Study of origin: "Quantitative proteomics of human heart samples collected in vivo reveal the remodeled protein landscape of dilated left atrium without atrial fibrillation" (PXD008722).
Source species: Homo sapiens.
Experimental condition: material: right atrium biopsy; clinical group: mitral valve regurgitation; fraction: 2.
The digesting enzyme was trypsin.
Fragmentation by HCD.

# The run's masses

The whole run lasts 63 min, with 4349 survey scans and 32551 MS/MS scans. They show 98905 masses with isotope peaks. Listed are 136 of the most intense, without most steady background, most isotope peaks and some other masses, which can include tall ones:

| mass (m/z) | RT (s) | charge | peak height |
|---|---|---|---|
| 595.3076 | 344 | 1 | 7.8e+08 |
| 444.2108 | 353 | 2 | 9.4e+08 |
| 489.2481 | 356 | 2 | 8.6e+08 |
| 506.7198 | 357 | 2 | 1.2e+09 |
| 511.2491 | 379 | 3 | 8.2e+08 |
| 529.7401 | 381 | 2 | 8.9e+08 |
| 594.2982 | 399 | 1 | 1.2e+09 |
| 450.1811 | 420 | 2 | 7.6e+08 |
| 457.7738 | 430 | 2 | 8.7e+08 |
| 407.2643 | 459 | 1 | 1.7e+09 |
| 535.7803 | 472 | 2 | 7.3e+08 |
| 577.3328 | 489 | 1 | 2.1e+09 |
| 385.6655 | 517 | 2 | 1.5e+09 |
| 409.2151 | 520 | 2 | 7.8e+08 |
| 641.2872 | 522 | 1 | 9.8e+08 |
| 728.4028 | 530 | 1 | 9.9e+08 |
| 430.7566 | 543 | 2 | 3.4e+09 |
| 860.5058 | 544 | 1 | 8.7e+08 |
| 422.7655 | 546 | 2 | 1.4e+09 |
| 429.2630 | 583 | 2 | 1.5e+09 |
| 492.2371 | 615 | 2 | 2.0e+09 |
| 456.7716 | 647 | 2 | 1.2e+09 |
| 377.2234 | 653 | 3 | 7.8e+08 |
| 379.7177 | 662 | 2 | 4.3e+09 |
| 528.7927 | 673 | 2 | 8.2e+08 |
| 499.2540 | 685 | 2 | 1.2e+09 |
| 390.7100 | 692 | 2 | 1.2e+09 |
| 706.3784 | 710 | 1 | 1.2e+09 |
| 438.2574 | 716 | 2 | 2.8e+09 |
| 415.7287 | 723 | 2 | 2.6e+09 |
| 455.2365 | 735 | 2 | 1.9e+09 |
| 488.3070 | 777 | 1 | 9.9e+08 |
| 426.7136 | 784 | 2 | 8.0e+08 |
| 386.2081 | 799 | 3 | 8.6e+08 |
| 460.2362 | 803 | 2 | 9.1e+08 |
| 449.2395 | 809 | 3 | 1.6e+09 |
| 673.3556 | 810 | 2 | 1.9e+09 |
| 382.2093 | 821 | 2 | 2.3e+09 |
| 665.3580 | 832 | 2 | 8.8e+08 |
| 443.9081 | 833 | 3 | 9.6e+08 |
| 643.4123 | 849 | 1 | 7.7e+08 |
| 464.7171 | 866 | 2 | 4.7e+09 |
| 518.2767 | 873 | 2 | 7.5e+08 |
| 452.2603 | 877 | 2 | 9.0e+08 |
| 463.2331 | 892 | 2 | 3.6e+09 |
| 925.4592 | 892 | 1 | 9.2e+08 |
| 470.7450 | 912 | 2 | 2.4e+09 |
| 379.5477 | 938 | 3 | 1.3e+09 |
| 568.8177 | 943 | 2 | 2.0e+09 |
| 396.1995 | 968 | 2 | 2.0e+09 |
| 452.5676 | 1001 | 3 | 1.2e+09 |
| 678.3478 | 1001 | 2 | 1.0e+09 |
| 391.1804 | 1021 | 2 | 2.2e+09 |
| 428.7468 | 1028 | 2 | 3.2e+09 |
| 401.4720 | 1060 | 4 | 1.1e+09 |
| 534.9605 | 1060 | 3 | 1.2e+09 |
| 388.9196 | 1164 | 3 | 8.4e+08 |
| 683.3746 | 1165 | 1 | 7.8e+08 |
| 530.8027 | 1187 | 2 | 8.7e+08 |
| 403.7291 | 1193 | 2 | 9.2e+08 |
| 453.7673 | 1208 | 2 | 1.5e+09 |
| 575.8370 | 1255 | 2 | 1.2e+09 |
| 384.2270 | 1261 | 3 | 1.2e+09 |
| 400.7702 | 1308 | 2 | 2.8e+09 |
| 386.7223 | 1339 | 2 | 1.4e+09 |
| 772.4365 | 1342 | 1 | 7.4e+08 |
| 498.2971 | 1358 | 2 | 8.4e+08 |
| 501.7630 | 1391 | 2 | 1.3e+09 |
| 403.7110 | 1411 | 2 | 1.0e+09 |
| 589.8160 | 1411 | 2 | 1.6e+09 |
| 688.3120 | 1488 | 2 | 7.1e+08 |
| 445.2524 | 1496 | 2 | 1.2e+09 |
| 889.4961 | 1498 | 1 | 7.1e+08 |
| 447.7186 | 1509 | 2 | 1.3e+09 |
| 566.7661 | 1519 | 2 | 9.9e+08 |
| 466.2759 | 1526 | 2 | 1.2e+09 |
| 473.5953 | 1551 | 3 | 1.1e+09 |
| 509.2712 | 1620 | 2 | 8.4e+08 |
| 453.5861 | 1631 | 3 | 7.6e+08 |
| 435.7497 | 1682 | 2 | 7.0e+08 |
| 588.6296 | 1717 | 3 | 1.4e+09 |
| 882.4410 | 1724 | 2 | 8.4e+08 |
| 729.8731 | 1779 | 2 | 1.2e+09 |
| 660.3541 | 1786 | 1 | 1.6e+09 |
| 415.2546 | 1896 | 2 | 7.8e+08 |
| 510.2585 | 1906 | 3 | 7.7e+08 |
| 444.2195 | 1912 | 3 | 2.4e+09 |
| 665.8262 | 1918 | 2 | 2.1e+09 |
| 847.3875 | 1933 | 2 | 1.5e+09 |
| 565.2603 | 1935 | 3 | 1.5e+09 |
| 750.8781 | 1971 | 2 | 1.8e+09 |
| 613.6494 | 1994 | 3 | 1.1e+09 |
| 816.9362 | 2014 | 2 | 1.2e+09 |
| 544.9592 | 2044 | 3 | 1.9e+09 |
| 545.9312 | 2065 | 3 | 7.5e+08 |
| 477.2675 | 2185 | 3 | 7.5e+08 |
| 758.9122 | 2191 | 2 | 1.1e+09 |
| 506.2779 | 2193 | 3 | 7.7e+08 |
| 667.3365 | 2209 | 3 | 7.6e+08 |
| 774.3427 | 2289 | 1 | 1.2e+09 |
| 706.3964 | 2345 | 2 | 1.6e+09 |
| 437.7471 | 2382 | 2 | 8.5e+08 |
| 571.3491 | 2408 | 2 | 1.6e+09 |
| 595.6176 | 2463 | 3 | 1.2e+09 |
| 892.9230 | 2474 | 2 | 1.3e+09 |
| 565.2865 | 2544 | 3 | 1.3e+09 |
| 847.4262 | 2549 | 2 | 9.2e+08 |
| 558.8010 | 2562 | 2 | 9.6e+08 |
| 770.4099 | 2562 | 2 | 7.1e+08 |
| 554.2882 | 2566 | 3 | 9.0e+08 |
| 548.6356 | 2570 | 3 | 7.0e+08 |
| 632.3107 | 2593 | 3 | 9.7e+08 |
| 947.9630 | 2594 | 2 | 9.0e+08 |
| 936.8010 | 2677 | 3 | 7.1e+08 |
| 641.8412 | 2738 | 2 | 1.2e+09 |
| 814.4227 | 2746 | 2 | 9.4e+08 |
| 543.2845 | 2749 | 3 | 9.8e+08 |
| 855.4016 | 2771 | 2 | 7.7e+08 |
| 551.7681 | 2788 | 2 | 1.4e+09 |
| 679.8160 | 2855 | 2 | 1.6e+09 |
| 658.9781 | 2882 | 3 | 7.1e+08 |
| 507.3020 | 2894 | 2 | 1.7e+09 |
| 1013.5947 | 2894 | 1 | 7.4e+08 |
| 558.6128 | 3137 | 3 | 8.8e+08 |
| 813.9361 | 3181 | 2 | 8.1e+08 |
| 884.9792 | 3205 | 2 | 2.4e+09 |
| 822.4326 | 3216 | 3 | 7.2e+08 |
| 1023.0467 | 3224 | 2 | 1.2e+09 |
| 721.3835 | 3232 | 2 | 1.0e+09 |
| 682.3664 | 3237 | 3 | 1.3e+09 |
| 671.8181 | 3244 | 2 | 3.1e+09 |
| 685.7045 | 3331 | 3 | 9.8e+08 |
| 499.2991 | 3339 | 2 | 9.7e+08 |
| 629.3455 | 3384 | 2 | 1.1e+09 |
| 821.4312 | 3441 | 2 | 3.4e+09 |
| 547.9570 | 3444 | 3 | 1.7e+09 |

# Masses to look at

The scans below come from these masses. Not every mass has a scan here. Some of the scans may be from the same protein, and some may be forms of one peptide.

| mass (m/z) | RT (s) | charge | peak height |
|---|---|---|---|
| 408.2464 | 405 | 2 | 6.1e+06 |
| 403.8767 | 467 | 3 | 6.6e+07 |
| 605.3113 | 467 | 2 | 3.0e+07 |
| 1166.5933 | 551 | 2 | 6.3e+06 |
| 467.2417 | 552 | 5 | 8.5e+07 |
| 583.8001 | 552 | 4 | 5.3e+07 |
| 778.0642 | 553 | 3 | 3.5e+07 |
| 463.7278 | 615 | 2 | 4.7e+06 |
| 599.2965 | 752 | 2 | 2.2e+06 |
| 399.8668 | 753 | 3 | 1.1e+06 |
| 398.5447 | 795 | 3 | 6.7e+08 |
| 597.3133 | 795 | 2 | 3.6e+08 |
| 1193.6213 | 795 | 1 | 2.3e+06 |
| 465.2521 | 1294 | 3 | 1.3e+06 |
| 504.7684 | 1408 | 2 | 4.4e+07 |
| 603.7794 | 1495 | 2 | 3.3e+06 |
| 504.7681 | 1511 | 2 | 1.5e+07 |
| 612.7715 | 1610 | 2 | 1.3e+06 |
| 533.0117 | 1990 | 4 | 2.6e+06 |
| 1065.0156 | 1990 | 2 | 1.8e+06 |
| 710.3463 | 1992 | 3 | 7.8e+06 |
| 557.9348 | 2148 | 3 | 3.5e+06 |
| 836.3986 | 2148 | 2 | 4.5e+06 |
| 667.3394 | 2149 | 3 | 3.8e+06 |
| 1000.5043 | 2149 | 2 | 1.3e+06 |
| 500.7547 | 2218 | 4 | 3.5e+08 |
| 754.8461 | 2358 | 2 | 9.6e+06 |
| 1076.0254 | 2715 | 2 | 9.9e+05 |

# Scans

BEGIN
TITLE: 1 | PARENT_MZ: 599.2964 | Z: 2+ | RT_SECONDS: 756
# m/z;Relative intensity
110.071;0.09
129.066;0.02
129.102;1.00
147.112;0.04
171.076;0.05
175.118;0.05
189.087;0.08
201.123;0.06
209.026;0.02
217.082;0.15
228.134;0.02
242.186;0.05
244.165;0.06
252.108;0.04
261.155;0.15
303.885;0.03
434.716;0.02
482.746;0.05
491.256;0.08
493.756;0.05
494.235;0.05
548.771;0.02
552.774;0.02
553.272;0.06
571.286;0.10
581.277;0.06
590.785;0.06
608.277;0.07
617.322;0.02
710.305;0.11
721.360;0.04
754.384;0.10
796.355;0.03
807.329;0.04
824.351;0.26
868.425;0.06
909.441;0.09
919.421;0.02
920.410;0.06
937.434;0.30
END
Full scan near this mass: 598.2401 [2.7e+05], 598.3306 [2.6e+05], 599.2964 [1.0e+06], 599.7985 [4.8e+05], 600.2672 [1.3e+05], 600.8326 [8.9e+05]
Labelled peaks: 261.155 y3 | 617.322 y6 | 754.384 y7 | 868.425 y8 | 434.716 y8++ | 491.256 y9++ | 548.771 y10++ | 217.082 b2 | 710.305 b6 | 824.351 b7 | 937.434 b8 | 482.746 y9-NH3++ | 807.329 b7-NH3 | 919.421 b8-H2O | 920.410 b8-NH3 | 552.774 b10-H2O++ | 553.272 b10-NH3++ | 189.087 a2 | 796.355 a7 | 909.441 a8 | 590.785 p-NH3++ | 228.134 internal-LN | 242.186 internal-LK | 252.108 internal-NH | 494.235 internal-LNHE | 110.071 immonium H
Best match: TDLNHENLKGG (prob. 99%)

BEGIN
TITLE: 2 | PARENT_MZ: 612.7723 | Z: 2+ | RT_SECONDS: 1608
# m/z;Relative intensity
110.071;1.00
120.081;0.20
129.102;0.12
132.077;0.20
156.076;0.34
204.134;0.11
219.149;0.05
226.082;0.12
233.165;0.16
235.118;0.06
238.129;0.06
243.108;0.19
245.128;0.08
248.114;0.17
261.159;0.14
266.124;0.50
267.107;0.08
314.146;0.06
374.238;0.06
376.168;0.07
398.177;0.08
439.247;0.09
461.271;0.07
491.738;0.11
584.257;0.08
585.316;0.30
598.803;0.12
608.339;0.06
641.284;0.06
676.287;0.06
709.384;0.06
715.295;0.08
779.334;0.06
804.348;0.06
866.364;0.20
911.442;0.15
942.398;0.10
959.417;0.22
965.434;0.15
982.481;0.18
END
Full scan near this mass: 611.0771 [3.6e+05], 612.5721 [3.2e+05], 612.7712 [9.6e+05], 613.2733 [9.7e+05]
Labelled peaks: 156.076 y1 | 398.177 y3 | 584.257 y4 | 715.295 y5 | 959.417 y7 | 266.124 b3 | 641.284 b6 | 267.107 y2-NH3 | 942.398 y7-NH3 | 248.114 b3-H2O | 238.129 a3 | 235.118 internal-HP | 243.108 internal-NQ | 245.128 internal-PF | 376.168 internal-PFM | 676.287 internal-PFMWN | 804.348 internal-PFMWNQ | 110.071 immonium H | 120.081 immonium F
Best match: AGHPFMWNQH (prob. 99%)

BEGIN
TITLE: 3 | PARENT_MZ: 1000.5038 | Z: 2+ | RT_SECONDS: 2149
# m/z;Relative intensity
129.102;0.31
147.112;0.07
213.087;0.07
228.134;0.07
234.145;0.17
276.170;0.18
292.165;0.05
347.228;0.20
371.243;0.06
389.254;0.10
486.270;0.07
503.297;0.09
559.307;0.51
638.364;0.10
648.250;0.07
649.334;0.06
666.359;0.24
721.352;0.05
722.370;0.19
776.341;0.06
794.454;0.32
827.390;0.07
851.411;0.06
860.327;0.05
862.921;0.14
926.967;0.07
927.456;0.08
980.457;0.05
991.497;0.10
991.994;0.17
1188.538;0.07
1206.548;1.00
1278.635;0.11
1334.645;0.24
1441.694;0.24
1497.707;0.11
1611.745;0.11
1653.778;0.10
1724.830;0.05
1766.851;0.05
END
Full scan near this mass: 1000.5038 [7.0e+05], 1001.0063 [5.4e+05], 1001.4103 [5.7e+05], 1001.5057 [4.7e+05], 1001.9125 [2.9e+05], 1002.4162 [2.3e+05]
Labelled peaks: 147.112 y1 | 234.145 y2 | 347.228 y3 | 559.307 y5 | 722.370 y6 | 851.411 y7 | 980.457 y8 | 1206.548 y10 | 1334.645 y11 | 1497.707 y12 | 1611.745 y13 | 1724.830 y14 | 862.921 y14++ | 926.967 y15++ | 276.170 b2 | 389.254 b3 | 503.297 b4 | 666.359 b5 | 794.454 b6 | 1278.635 b10 | 1441.694 b11 | 721.352 b11++ | 1653.778 b13 | 827.390 b13++ | 1766.851 b14 | 927.456 b15++ | 129.102 y1-H2O | 1188.538 y10-H2O | 371.243 b3-H2O | 486.270 b4-NH3 | 649.334 b5-NH3 | 638.364 a5 | 991.497 p-H2O++ | 991.994 p-NH3++ | 213.087 internal-PD | 228.134 internal-LN | 292.165 internal-YK | 648.250 internal-PEEEY
Best match: FKLNYKPEEEYPDLSK (prob. 99%)

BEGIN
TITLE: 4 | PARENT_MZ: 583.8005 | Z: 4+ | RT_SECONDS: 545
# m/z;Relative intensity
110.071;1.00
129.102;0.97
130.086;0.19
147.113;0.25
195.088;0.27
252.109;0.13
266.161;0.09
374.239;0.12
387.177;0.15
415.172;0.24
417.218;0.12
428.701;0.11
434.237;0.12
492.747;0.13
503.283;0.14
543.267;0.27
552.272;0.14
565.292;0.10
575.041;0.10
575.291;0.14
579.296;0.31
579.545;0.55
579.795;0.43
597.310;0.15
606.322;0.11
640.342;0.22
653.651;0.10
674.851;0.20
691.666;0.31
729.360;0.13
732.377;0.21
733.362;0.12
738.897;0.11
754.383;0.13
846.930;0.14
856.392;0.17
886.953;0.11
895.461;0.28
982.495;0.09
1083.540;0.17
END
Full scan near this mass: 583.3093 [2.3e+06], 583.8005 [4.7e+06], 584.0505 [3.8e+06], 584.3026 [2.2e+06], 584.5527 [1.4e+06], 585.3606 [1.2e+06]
Labelled peaks: 147.113 y1 | 374.239 y3 | 503.283 y4 | 640.342 y5 | 754.383 y6 | 434.237 y7++ | 982.495 y8 | 1083.540 y9 | 606.322 y10++ | 674.851 y11++ | 738.897 y12++ | 895.461 y15++ | 597.310 y15+++ | 732.377 y19+++ | 195.088 b2 | 252.109 b3 | 415.172 b4 | 543.267 b5 | 856.392 b8 | 428.701 b8++ | 492.747 b9++ | 417.218 b11+++ | 733.362 b13++ | 846.930 b15++ | 653.651 b17+++ | 691.666 b18+++ | 729.360 b19+++ | 129.102 y1-H2O | 130.086 y1-NH3 | 886.953 y15-NH3++ | 552.272 b10-H2O++ | 387.177 a4 | 579.296 p-H2O++++ | 579.545 p-NH3++++ | 266.161 internal-KH | 110.071 immonium H | 579.795 p-NH3++++ M+1
Best match: HGGYKPTDKHKTDLNHENLK (prob. 99%)

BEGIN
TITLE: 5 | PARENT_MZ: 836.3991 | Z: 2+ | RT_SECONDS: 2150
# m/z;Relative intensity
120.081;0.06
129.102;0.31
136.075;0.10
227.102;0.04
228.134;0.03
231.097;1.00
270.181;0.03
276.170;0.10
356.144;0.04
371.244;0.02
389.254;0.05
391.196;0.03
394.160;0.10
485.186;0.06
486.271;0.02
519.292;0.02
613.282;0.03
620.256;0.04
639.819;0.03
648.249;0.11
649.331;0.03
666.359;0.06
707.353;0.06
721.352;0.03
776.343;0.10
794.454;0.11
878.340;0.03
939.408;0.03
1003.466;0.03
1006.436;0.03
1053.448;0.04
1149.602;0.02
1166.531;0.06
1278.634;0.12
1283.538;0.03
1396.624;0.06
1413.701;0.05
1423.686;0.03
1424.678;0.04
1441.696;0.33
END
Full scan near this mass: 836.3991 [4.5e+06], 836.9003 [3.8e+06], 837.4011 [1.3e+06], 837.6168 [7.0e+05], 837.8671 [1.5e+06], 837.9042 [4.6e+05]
Relative to scan 3, this peptide measures about 328.21 Da lighter. The two peak together, so the shorter may have broken off the longer in the ion source. Recurring here: that scan's b2, b3, b5, b6, b10, b11 and b11++. Shifted by that mass: scan 3's y5 to 231.097 (y2 here), y6 to 394.160 (y3 here), y10 to 878.340 (y7 here), y11 to 1006.436 (y8 here), y13 to 1283.538 (y10 here).
Labelled peaks: 231.097 y2 | 394.160 y3 | 878.340 y7 | 1006.436 y8 | 1283.538 y10 | 1396.624 y11 | 276.170 b2 | 389.254 b3 | 666.359 b5 | 794.454 b6 | 1149.602 b9 | 1278.634 b10 | 639.819 b10++ | 1441.696 b11 | 721.352 b11++ | 371.244 b3-H2O | 486.271 b4-NH3 | 649.331 b5-NH3 | 1423.686 b11-H2O | 1424.678 b11-NH3 | 1413.701 a11 | 227.102 internal-PE | 228.134 internal-LN | 356.144 internal-PEE | 391.196 internal-LNY | 485.186 internal-PEEE | 519.292 internal-KLNY | 648.249 internal-PEEEY | 120.081 immonium F | 136.075 immonium Y
Best match: FKLNYKPEEEYPD (prob. 99%)

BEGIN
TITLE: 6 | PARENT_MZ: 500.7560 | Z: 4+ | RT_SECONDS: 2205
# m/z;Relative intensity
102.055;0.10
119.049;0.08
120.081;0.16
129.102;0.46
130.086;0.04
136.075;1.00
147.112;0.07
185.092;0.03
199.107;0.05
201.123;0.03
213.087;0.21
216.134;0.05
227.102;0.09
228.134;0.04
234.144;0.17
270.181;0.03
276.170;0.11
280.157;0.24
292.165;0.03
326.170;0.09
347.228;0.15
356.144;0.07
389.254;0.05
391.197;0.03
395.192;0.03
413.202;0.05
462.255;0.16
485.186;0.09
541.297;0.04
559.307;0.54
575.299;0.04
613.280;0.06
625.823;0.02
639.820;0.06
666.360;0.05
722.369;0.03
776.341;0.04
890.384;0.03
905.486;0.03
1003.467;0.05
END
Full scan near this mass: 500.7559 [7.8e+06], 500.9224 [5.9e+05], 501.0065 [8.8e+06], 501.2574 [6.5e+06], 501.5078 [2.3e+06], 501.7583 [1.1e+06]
The same neutral mass as scan 3, at another charge. The peaks in common include that scan's b2, b3, b5, y1, y2, y3, y5 and y6.
Labelled peaks: 147.112 y1 | 234.144 y2 | 347.228 y3 | 462.255 y4 | 559.307 y5 | 280.157 y5++ | 722.369 y6 | 276.170 b2 | 389.254 b3 | 666.360 b5 | 575.299 b9++ | 639.820 b10++ | 129.102 y1-H2O | 130.086 y1-NH3 | 216.134 y2-H2O | 541.297 y5-H2O | 185.092 internal-PD-CO | 199.107 internal-PE-CO | 201.123 internal-LS | 213.087 internal-PD | 227.102 internal-PE | 228.134 internal-LN | 292.165 internal-YK | 326.170 internal-PDL | 356.144 internal-PEE | 391.197 internal-LNY | 413.202 internal-PDLS | 485.186 internal-PEEE | 102.055 immonium E | 120.081 immonium F | 136.075 immonium Y
Best match: FKLNYKPEEEYPDLSK (prob. 99%)

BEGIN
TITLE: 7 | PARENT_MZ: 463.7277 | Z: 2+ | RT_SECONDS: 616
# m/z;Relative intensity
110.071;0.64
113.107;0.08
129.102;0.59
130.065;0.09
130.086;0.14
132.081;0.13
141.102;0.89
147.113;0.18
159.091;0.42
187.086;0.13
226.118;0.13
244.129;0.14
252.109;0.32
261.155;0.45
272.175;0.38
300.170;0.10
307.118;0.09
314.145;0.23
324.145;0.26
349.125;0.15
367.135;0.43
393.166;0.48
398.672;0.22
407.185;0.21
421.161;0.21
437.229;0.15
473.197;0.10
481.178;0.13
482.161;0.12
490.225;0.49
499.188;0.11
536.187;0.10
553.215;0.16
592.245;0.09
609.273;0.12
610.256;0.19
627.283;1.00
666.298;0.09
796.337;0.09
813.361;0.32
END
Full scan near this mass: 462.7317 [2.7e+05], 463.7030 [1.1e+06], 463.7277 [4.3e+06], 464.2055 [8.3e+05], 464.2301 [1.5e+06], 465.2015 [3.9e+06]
Labelled peaks: 147.113 y1 | 261.155 y2 | 490.225 y4 | 627.283 y5 | 314.145 y5++ | 813.361 y6 | 407.185 y6++ | 300.170 b2 | 437.229 b3 | 666.298 b5 | 129.102 y1-H2O | 130.086 y1-NH3 | 244.129 y2-NH3 | 473.197 y4-NH3 | 609.273 y5-H2O | 610.256 y5-NH3 | 796.337 y6-NH3 | 398.672 y6-NH3++ | 272.175 a2 | 252.109 internal-HN | 324.145 internal-WH | 367.135 internal-HND | 481.178 internal-HNDN | 553.215 internal-WHND | 110.071 immonium H | 159.091 immonium W
Best match: IWHNDNK (prob. 99%)

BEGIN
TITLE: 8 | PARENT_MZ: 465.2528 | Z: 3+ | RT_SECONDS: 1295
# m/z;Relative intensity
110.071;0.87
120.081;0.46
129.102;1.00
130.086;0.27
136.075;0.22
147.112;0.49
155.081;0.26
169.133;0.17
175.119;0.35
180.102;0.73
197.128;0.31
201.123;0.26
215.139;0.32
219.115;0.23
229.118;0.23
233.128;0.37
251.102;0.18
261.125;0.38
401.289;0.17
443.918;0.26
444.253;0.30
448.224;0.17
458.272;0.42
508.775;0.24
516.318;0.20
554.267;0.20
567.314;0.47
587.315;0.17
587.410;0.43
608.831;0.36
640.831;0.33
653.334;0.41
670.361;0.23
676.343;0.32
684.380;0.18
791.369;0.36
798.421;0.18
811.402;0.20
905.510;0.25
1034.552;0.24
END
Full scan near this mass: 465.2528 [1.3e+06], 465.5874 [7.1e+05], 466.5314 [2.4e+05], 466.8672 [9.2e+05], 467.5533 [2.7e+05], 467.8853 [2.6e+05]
Labelled peaks: 147.112 y1 | 905.510 y7 | 1034.552 y8 | 567.314 y9++ | 640.831 y10++ | 261.125 b2 | 129.102 y1-H2O | 130.086 y1-NH3 | 444.253 y7-H2O++ | 508.775 y8-H2O++ | 608.831 y10-CH4SO++ | 197.128 b2-CH4SO | 233.128 a2 | 443.918 p-CH4SO+++
Best match: LM[Oxidation]VEMEKKLEK (prob. 99%)

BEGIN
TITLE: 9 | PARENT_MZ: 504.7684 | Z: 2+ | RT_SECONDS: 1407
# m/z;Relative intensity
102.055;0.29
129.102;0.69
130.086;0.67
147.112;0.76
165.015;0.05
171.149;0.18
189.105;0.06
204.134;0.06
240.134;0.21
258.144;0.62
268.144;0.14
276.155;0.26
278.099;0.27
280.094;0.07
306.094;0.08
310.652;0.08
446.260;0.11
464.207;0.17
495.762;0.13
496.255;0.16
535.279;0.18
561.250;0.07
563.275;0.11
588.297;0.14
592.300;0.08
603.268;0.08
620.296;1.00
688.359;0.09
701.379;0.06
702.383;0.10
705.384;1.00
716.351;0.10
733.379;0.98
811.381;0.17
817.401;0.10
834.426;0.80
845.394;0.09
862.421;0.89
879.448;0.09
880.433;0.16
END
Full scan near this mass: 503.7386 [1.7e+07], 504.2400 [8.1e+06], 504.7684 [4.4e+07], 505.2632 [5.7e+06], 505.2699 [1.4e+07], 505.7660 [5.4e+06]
Labelled peaks: 147.112 y1 | 276.155 y2 | 446.260 y4 | 464.207 b3 | 563.275 b4 | 620.296 b5 | 310.652 b5++ | 733.379 b6 | 862.421 b7 | 129.102 y1-H2O | 130.086 y1-NH3 | 258.144 y2-H2O | 603.268 b5-NH3 | 716.351 b6-NH3 | 845.394 b7-NH3 | 535.279 a4 | 592.300 a5 | 705.384 a6 | 834.426 a7 | 495.762 p-H2O++ | 496.255 p-NH3++
Best match: RFC[Carbamidomethyl]VGLQ[Deamidated]K (prob. 99%)

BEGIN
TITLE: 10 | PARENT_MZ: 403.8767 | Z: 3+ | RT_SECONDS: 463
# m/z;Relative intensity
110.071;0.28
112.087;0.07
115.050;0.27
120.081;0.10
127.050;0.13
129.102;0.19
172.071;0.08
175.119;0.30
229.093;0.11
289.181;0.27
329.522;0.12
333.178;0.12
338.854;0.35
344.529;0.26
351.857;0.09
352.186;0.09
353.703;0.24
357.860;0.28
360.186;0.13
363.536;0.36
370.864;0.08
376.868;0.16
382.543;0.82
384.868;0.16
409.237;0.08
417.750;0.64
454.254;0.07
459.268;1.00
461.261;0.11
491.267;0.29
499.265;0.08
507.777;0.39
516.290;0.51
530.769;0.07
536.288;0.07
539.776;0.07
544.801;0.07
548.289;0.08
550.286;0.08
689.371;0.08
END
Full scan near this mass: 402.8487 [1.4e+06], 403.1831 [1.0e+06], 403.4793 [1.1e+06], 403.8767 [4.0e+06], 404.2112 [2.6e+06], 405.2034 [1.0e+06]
Labelled peaks: 175.119 y1 | 289.181 y4++ | 353.703 y5++ | 417.750 y6++ | 491.267 y7++ | 548.289 y8++ | 384.868 y9+++ | 115.050 b2 | 229.093 b3 | 461.261 y3-NH3 | 689.371 y5-NH3 | 409.237 y6-NH3++ | 459.268 y7-CH4SO++ | 516.290 y8-CH4SO++ | 539.776 y8-NH3++ | 382.543 p-CH4SO+++ | 112.087 immonium R-NH3 | 120.081 immonium F
Best match: GGNM[Oxidation]KEVFRR (prob. 98%)

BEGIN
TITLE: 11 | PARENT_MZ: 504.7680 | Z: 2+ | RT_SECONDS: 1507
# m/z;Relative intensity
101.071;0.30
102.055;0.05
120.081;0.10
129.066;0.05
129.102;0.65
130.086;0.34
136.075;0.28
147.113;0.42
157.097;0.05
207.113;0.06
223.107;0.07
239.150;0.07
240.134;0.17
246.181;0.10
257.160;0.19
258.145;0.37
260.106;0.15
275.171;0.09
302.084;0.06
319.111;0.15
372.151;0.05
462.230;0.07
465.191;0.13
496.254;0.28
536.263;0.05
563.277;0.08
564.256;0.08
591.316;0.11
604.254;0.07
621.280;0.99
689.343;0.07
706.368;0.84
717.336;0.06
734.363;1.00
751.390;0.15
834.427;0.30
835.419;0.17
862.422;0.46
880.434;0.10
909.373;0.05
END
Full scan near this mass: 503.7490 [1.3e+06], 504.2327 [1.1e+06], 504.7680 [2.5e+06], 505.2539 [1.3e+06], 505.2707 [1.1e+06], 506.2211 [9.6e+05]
Labelled peaks: no assignments
Best match: none found

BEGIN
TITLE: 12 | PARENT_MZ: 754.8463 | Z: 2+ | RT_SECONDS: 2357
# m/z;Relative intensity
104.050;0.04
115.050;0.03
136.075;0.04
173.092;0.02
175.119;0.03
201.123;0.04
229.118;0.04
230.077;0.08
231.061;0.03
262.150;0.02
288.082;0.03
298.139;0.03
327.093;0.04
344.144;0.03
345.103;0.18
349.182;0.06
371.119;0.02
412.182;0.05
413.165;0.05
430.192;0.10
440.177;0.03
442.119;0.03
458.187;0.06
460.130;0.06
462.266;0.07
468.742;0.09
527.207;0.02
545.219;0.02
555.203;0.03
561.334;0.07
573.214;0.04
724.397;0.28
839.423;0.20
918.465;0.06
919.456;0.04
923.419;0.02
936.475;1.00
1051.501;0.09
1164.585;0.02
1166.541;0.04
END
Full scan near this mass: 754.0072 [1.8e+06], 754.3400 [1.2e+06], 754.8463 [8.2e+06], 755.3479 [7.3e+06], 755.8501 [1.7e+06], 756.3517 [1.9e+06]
Labelled peaks: 175.119 y1 | 262.150 y2 | 349.182 y3 | 462.266 y4 | 561.334 y5 | 724.397 y6 | 839.423 y7 | 936.475 y8 | 468.742 y8++ | 1051.501 y9 | 1164.585 y10 | 115.050 b2 | 230.077 b3 | 345.103 b4 | 458.187 b5 | 573.214 b6 | 918.465 y8-H2O | 919.456 y8-NH3 | 327.093 b4-H2O | 440.177 b5-H2O | 555.203 b6-H2O | 430.192 a5 | 545.219 a6 | 201.123 internal-LS | 229.118 internal-DL | 231.061 internal-DD | 288.082 internal-GDD | 344.144 internal-DDL | 136.075 immonium Y
Best match: GGDDLDPN[Deamidated]YVLSSR (prob. 99%)

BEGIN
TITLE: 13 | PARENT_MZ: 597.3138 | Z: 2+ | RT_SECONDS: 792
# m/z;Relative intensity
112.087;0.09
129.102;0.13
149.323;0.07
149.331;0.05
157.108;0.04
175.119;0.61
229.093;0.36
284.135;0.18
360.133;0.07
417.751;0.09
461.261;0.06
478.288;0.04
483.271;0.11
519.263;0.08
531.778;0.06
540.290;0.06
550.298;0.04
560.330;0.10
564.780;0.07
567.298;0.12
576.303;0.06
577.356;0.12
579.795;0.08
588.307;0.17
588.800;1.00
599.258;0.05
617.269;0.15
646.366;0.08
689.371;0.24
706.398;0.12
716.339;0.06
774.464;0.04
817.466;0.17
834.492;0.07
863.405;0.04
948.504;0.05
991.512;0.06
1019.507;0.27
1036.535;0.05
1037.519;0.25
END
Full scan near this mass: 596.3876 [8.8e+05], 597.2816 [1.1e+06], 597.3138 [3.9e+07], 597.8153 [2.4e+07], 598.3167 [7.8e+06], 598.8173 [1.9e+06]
Against scan 10, this peptide measures about 16.00 Da lighter. The peaks in common include scan 10's b3, y1 and y6++. Moved by the same mass, divided by the ion's charge: that scan's y7++ to 483.271, y8++ to 540.290.
Labelled peaks: 175.119 y1 | 478.288 y3 | 577.356 y4 | 706.398 y5 | 834.492 y6 | 417.751 y6++ | 483.271 y7++ | 540.290 y8++ | 229.093 b3 | 360.133 b4 | 617.269 b6 | 716.339 b7 | 863.405 b8 | 1019.507 b9 | 157.108 y1-H2O | 461.261 y3-NH3 | 560.330 y4-NH3 | 689.371 y5-NH3 | 817.466 y6-NH3 | 948.504 y7-NH3 | 531.778 y8-NH3++ | 599.258 b6-H2O | 991.512 a9 | 588.307 p-H2O++ | 588.800 p-NH3++ | 112.087 immonium R-NH3
Best match: GGNMKEVFRR (prob. 99%)

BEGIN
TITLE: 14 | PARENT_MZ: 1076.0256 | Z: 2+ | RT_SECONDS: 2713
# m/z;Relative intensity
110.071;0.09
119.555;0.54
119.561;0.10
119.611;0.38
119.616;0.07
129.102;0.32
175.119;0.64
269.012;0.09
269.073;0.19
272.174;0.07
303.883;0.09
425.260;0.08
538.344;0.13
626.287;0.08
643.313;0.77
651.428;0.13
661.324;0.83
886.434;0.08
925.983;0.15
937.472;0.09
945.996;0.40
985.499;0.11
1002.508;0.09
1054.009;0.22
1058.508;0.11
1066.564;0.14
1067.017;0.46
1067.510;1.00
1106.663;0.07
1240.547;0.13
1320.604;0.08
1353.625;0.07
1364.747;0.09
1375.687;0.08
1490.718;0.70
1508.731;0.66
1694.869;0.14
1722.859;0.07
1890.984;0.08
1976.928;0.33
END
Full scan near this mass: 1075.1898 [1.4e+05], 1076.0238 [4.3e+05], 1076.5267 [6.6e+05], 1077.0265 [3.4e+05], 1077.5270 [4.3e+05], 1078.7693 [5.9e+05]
Labelled peaks: 175.119 y1 | 661.324 y6 | 1508.731 y15 | 643.313 b7 | 886.434 b10 | 985.499 b11 | 1375.687 b15 | 1490.718 b16 | 1976.928 b21 | 626.287 b7-NH3 | 1067.017 p-H2O++ | 1067.510 p-NH3++
Best match: RGTGGVDTAAVGSVFDVSNADR (prob. 90%)

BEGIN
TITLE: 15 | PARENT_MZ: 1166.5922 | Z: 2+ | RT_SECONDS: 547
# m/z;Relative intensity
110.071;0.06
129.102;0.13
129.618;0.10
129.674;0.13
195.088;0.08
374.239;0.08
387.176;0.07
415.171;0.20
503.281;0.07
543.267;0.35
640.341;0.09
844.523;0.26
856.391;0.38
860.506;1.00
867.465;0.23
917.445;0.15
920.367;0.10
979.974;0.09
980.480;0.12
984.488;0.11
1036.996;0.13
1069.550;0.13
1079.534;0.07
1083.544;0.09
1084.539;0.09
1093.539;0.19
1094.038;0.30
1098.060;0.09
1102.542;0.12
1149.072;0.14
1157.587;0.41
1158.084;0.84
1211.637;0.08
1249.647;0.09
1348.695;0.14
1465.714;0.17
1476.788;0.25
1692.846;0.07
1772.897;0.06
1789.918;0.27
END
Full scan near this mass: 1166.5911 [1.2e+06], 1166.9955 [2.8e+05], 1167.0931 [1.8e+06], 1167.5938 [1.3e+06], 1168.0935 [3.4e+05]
The same neutral mass as scan 4, in a different charge state and at about the same time. Shared peaks include that scan's b2, b4, b5, b8, y3, y4, y5 and y9.
Labelled peaks: 374.239 y3 | 503.281 y4 | 640.341 y5 | 867.465 y7 | 1083.544 y9 | 1211.637 y10 | 1348.695 y11 | 1476.788 y12 | 1789.918 y15 | 1069.550 y18++ | 1098.060 y19++ | 195.088 b2 | 415.171 b4 | 543.267 b5 | 856.391 b8 | 984.488 b9 | 1249.647 b11 | 1465.714 b13 | 1692.846 b15 | 979.974 b17++ | 1036.996 b18++ | 1093.539 b19++ | 129.102 y1-H2O | 1772.897 y15-NH3 | 1084.539 b19-H2O++ | 387.176 a4 | 1157.587 p-H2O++ | 1158.084 p-NH3++ | 110.071 immonium H | 980.480 b17++ M+1 | 1094.038 b19++ M+1
Best match: HGGYKPTDKHKTDLNHENLK (prob. 99%)

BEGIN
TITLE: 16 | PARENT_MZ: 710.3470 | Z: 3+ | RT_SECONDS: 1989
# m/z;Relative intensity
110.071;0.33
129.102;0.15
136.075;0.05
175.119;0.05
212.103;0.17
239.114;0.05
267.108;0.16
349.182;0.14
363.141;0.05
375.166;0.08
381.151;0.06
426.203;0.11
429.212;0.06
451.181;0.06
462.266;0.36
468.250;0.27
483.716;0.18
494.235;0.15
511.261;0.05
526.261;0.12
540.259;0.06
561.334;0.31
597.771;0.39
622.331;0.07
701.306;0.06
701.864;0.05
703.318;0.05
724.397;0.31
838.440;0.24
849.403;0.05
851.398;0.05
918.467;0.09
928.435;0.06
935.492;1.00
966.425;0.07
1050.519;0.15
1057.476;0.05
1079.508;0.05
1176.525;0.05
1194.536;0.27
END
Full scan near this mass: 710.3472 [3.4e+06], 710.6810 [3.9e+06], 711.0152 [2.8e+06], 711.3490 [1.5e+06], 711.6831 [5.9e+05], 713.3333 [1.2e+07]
Relative to scan 12, this peptide measures about 620.34 Da heavier. Recurring here: scan 12's y1, y3, y4, y5 and y6.
Labelled peaks: 175.119 y1 | 349.182 y3 | 462.266 y4 | 561.334 y5 | 724.397 y6 | 838.440 y7 | 935.492 y8 | 468.250 y8++ | 1050.519 y9 | 267.108 b2 | 381.151 b3 | 494.235 b4 | 622.331 b5 | 851.398 b8 | 426.203 b8++ | 966.425 b9 | 483.716 b9++ | 1079.508 b10 | 540.259 b10++ | 1194.536 b11 | 597.771 b11++ | 703.318 b13++ | 918.467 y8-NH3 | 363.141 b3-H2O | 1176.525 b11-H2O | 239.114 a2 | 212.103 internal-PN | 375.166 internal-PNY | 110.071 immonium H | 136.075 immonium Y
Best match: HENLKGGDDLDPNYVLSSR (prob. 99%)

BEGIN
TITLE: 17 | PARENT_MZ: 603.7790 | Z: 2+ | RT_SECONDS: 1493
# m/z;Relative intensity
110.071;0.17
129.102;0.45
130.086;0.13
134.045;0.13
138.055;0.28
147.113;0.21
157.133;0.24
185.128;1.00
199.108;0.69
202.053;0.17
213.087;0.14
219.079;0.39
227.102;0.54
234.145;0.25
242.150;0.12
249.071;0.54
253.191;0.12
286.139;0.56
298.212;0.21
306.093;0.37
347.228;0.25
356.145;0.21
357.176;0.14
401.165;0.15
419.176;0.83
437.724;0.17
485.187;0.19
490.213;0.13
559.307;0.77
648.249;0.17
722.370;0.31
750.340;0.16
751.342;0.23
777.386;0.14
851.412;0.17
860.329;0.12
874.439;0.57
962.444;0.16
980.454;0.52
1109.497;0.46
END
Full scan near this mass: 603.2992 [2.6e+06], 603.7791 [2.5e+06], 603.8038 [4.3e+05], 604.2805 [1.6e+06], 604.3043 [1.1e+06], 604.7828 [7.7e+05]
Relative to scan 3, the neutral mass is about 793.45 Da lighter. The peaks in common include scan 3's y1, y2, y3, y5, y6, y7 and y8. Shifted by that mass: scan 3's b10 to 485.187 (b4 here), b11 to 648.249 (b5 here), b13 to 860.329 (b7 here).
Labelled peaks: 147.113 y1 | 234.145 y2 | 347.228 y3 | 559.307 y5 | 722.370 y6 | 851.412 y7 | 980.454 y8 | 1109.497 y9 | 227.102 b2 | 356.145 b3 | 485.187 b4 | 648.249 b5 | 860.329 b7 | 129.102 y1-H2O | 130.086 y1-NH3 | 962.444 y8-H2O | 199.108 a2 | 213.087 internal-PD
Best match: PEEEYPDLSK (prob. 99%)

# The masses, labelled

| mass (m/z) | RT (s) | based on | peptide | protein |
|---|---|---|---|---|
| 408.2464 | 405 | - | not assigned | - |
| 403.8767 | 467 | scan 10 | GGNM[Oxidation]KEVFRR | CKM |
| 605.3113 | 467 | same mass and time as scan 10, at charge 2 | GGNM[Oxidation]KEVFRR | CKM |
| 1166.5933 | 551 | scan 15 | HGGYKPTDKHKTDLNHENLK | CKM |
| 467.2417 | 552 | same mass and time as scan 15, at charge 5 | HGGYKPTDKHKTDLNHENLK | CKM |
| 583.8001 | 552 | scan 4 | HGGYKPTDKHKTDLNHENLK | CKM |
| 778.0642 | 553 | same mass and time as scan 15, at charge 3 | HGGYKPTDKHKTDLNHENLK | CKM |
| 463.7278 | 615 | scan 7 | IWHNDNK | CKM (or a close relative) |
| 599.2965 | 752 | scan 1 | TDLNHENLKGG | CKM |
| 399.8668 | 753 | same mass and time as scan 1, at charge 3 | TDLNHENLKGG | CKM |
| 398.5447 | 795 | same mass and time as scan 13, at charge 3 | GGNMKEVFRR | CKM |
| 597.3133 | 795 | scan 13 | GGNMKEVFRR | CKM |
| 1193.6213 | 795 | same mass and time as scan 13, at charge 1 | GGNMKEVFRR | CKM |
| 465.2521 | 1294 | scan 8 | LM[Oxidation]VEMEKKLEK | CKM |
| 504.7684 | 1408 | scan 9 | RFC[Carbamidomethyl]VGLQ[Deamidated]K | CKM |
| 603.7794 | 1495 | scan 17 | PEEEYPDLSK | CKM |
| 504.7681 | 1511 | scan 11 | not assigned | - |
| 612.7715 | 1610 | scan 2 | AGHPFMWNQH | CKM |
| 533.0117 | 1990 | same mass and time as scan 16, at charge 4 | HENLKGGDDLDPNYVLSSR | CKM |
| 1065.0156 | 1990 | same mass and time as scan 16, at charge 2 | HENLKGGDDLDPNYVLSSR | CKM |
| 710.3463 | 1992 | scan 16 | HENLKGGDDLDPNYVLSSR | CKM |
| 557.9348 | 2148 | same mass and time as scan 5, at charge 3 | FKLNYKPEEEYPD | CKM |
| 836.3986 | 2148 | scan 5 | FKLNYKPEEEYPD | CKM |
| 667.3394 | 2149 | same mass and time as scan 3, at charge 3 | FKLNYKPEEEYPDLSK | CKM |
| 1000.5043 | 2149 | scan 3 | FKLNYKPEEEYPDLSK | CKM |
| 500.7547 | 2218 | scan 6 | FKLNYKPEEEYPDLSK | CKM |
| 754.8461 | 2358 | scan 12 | GGDDLDPN[Deamidated]YVLSSR | CKM (or a close relative) |
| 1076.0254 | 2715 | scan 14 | RGTGGVDTAAVGSVFDVSNADR | CKM |

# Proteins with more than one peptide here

- Scans 1, 2, 3, 4, 5, 6, 7, 8, 9, 10, 12, 13, 14, 15, 16 and 17: 13 peptides of Creatine kinase M-type (CKM, P06732). These scans cover residues 10-25, 97-130, 217-223, 243-259, 267-276, 320-341 and 359-369 of its 381 residues. 2 of the peptides could also come from a close relative.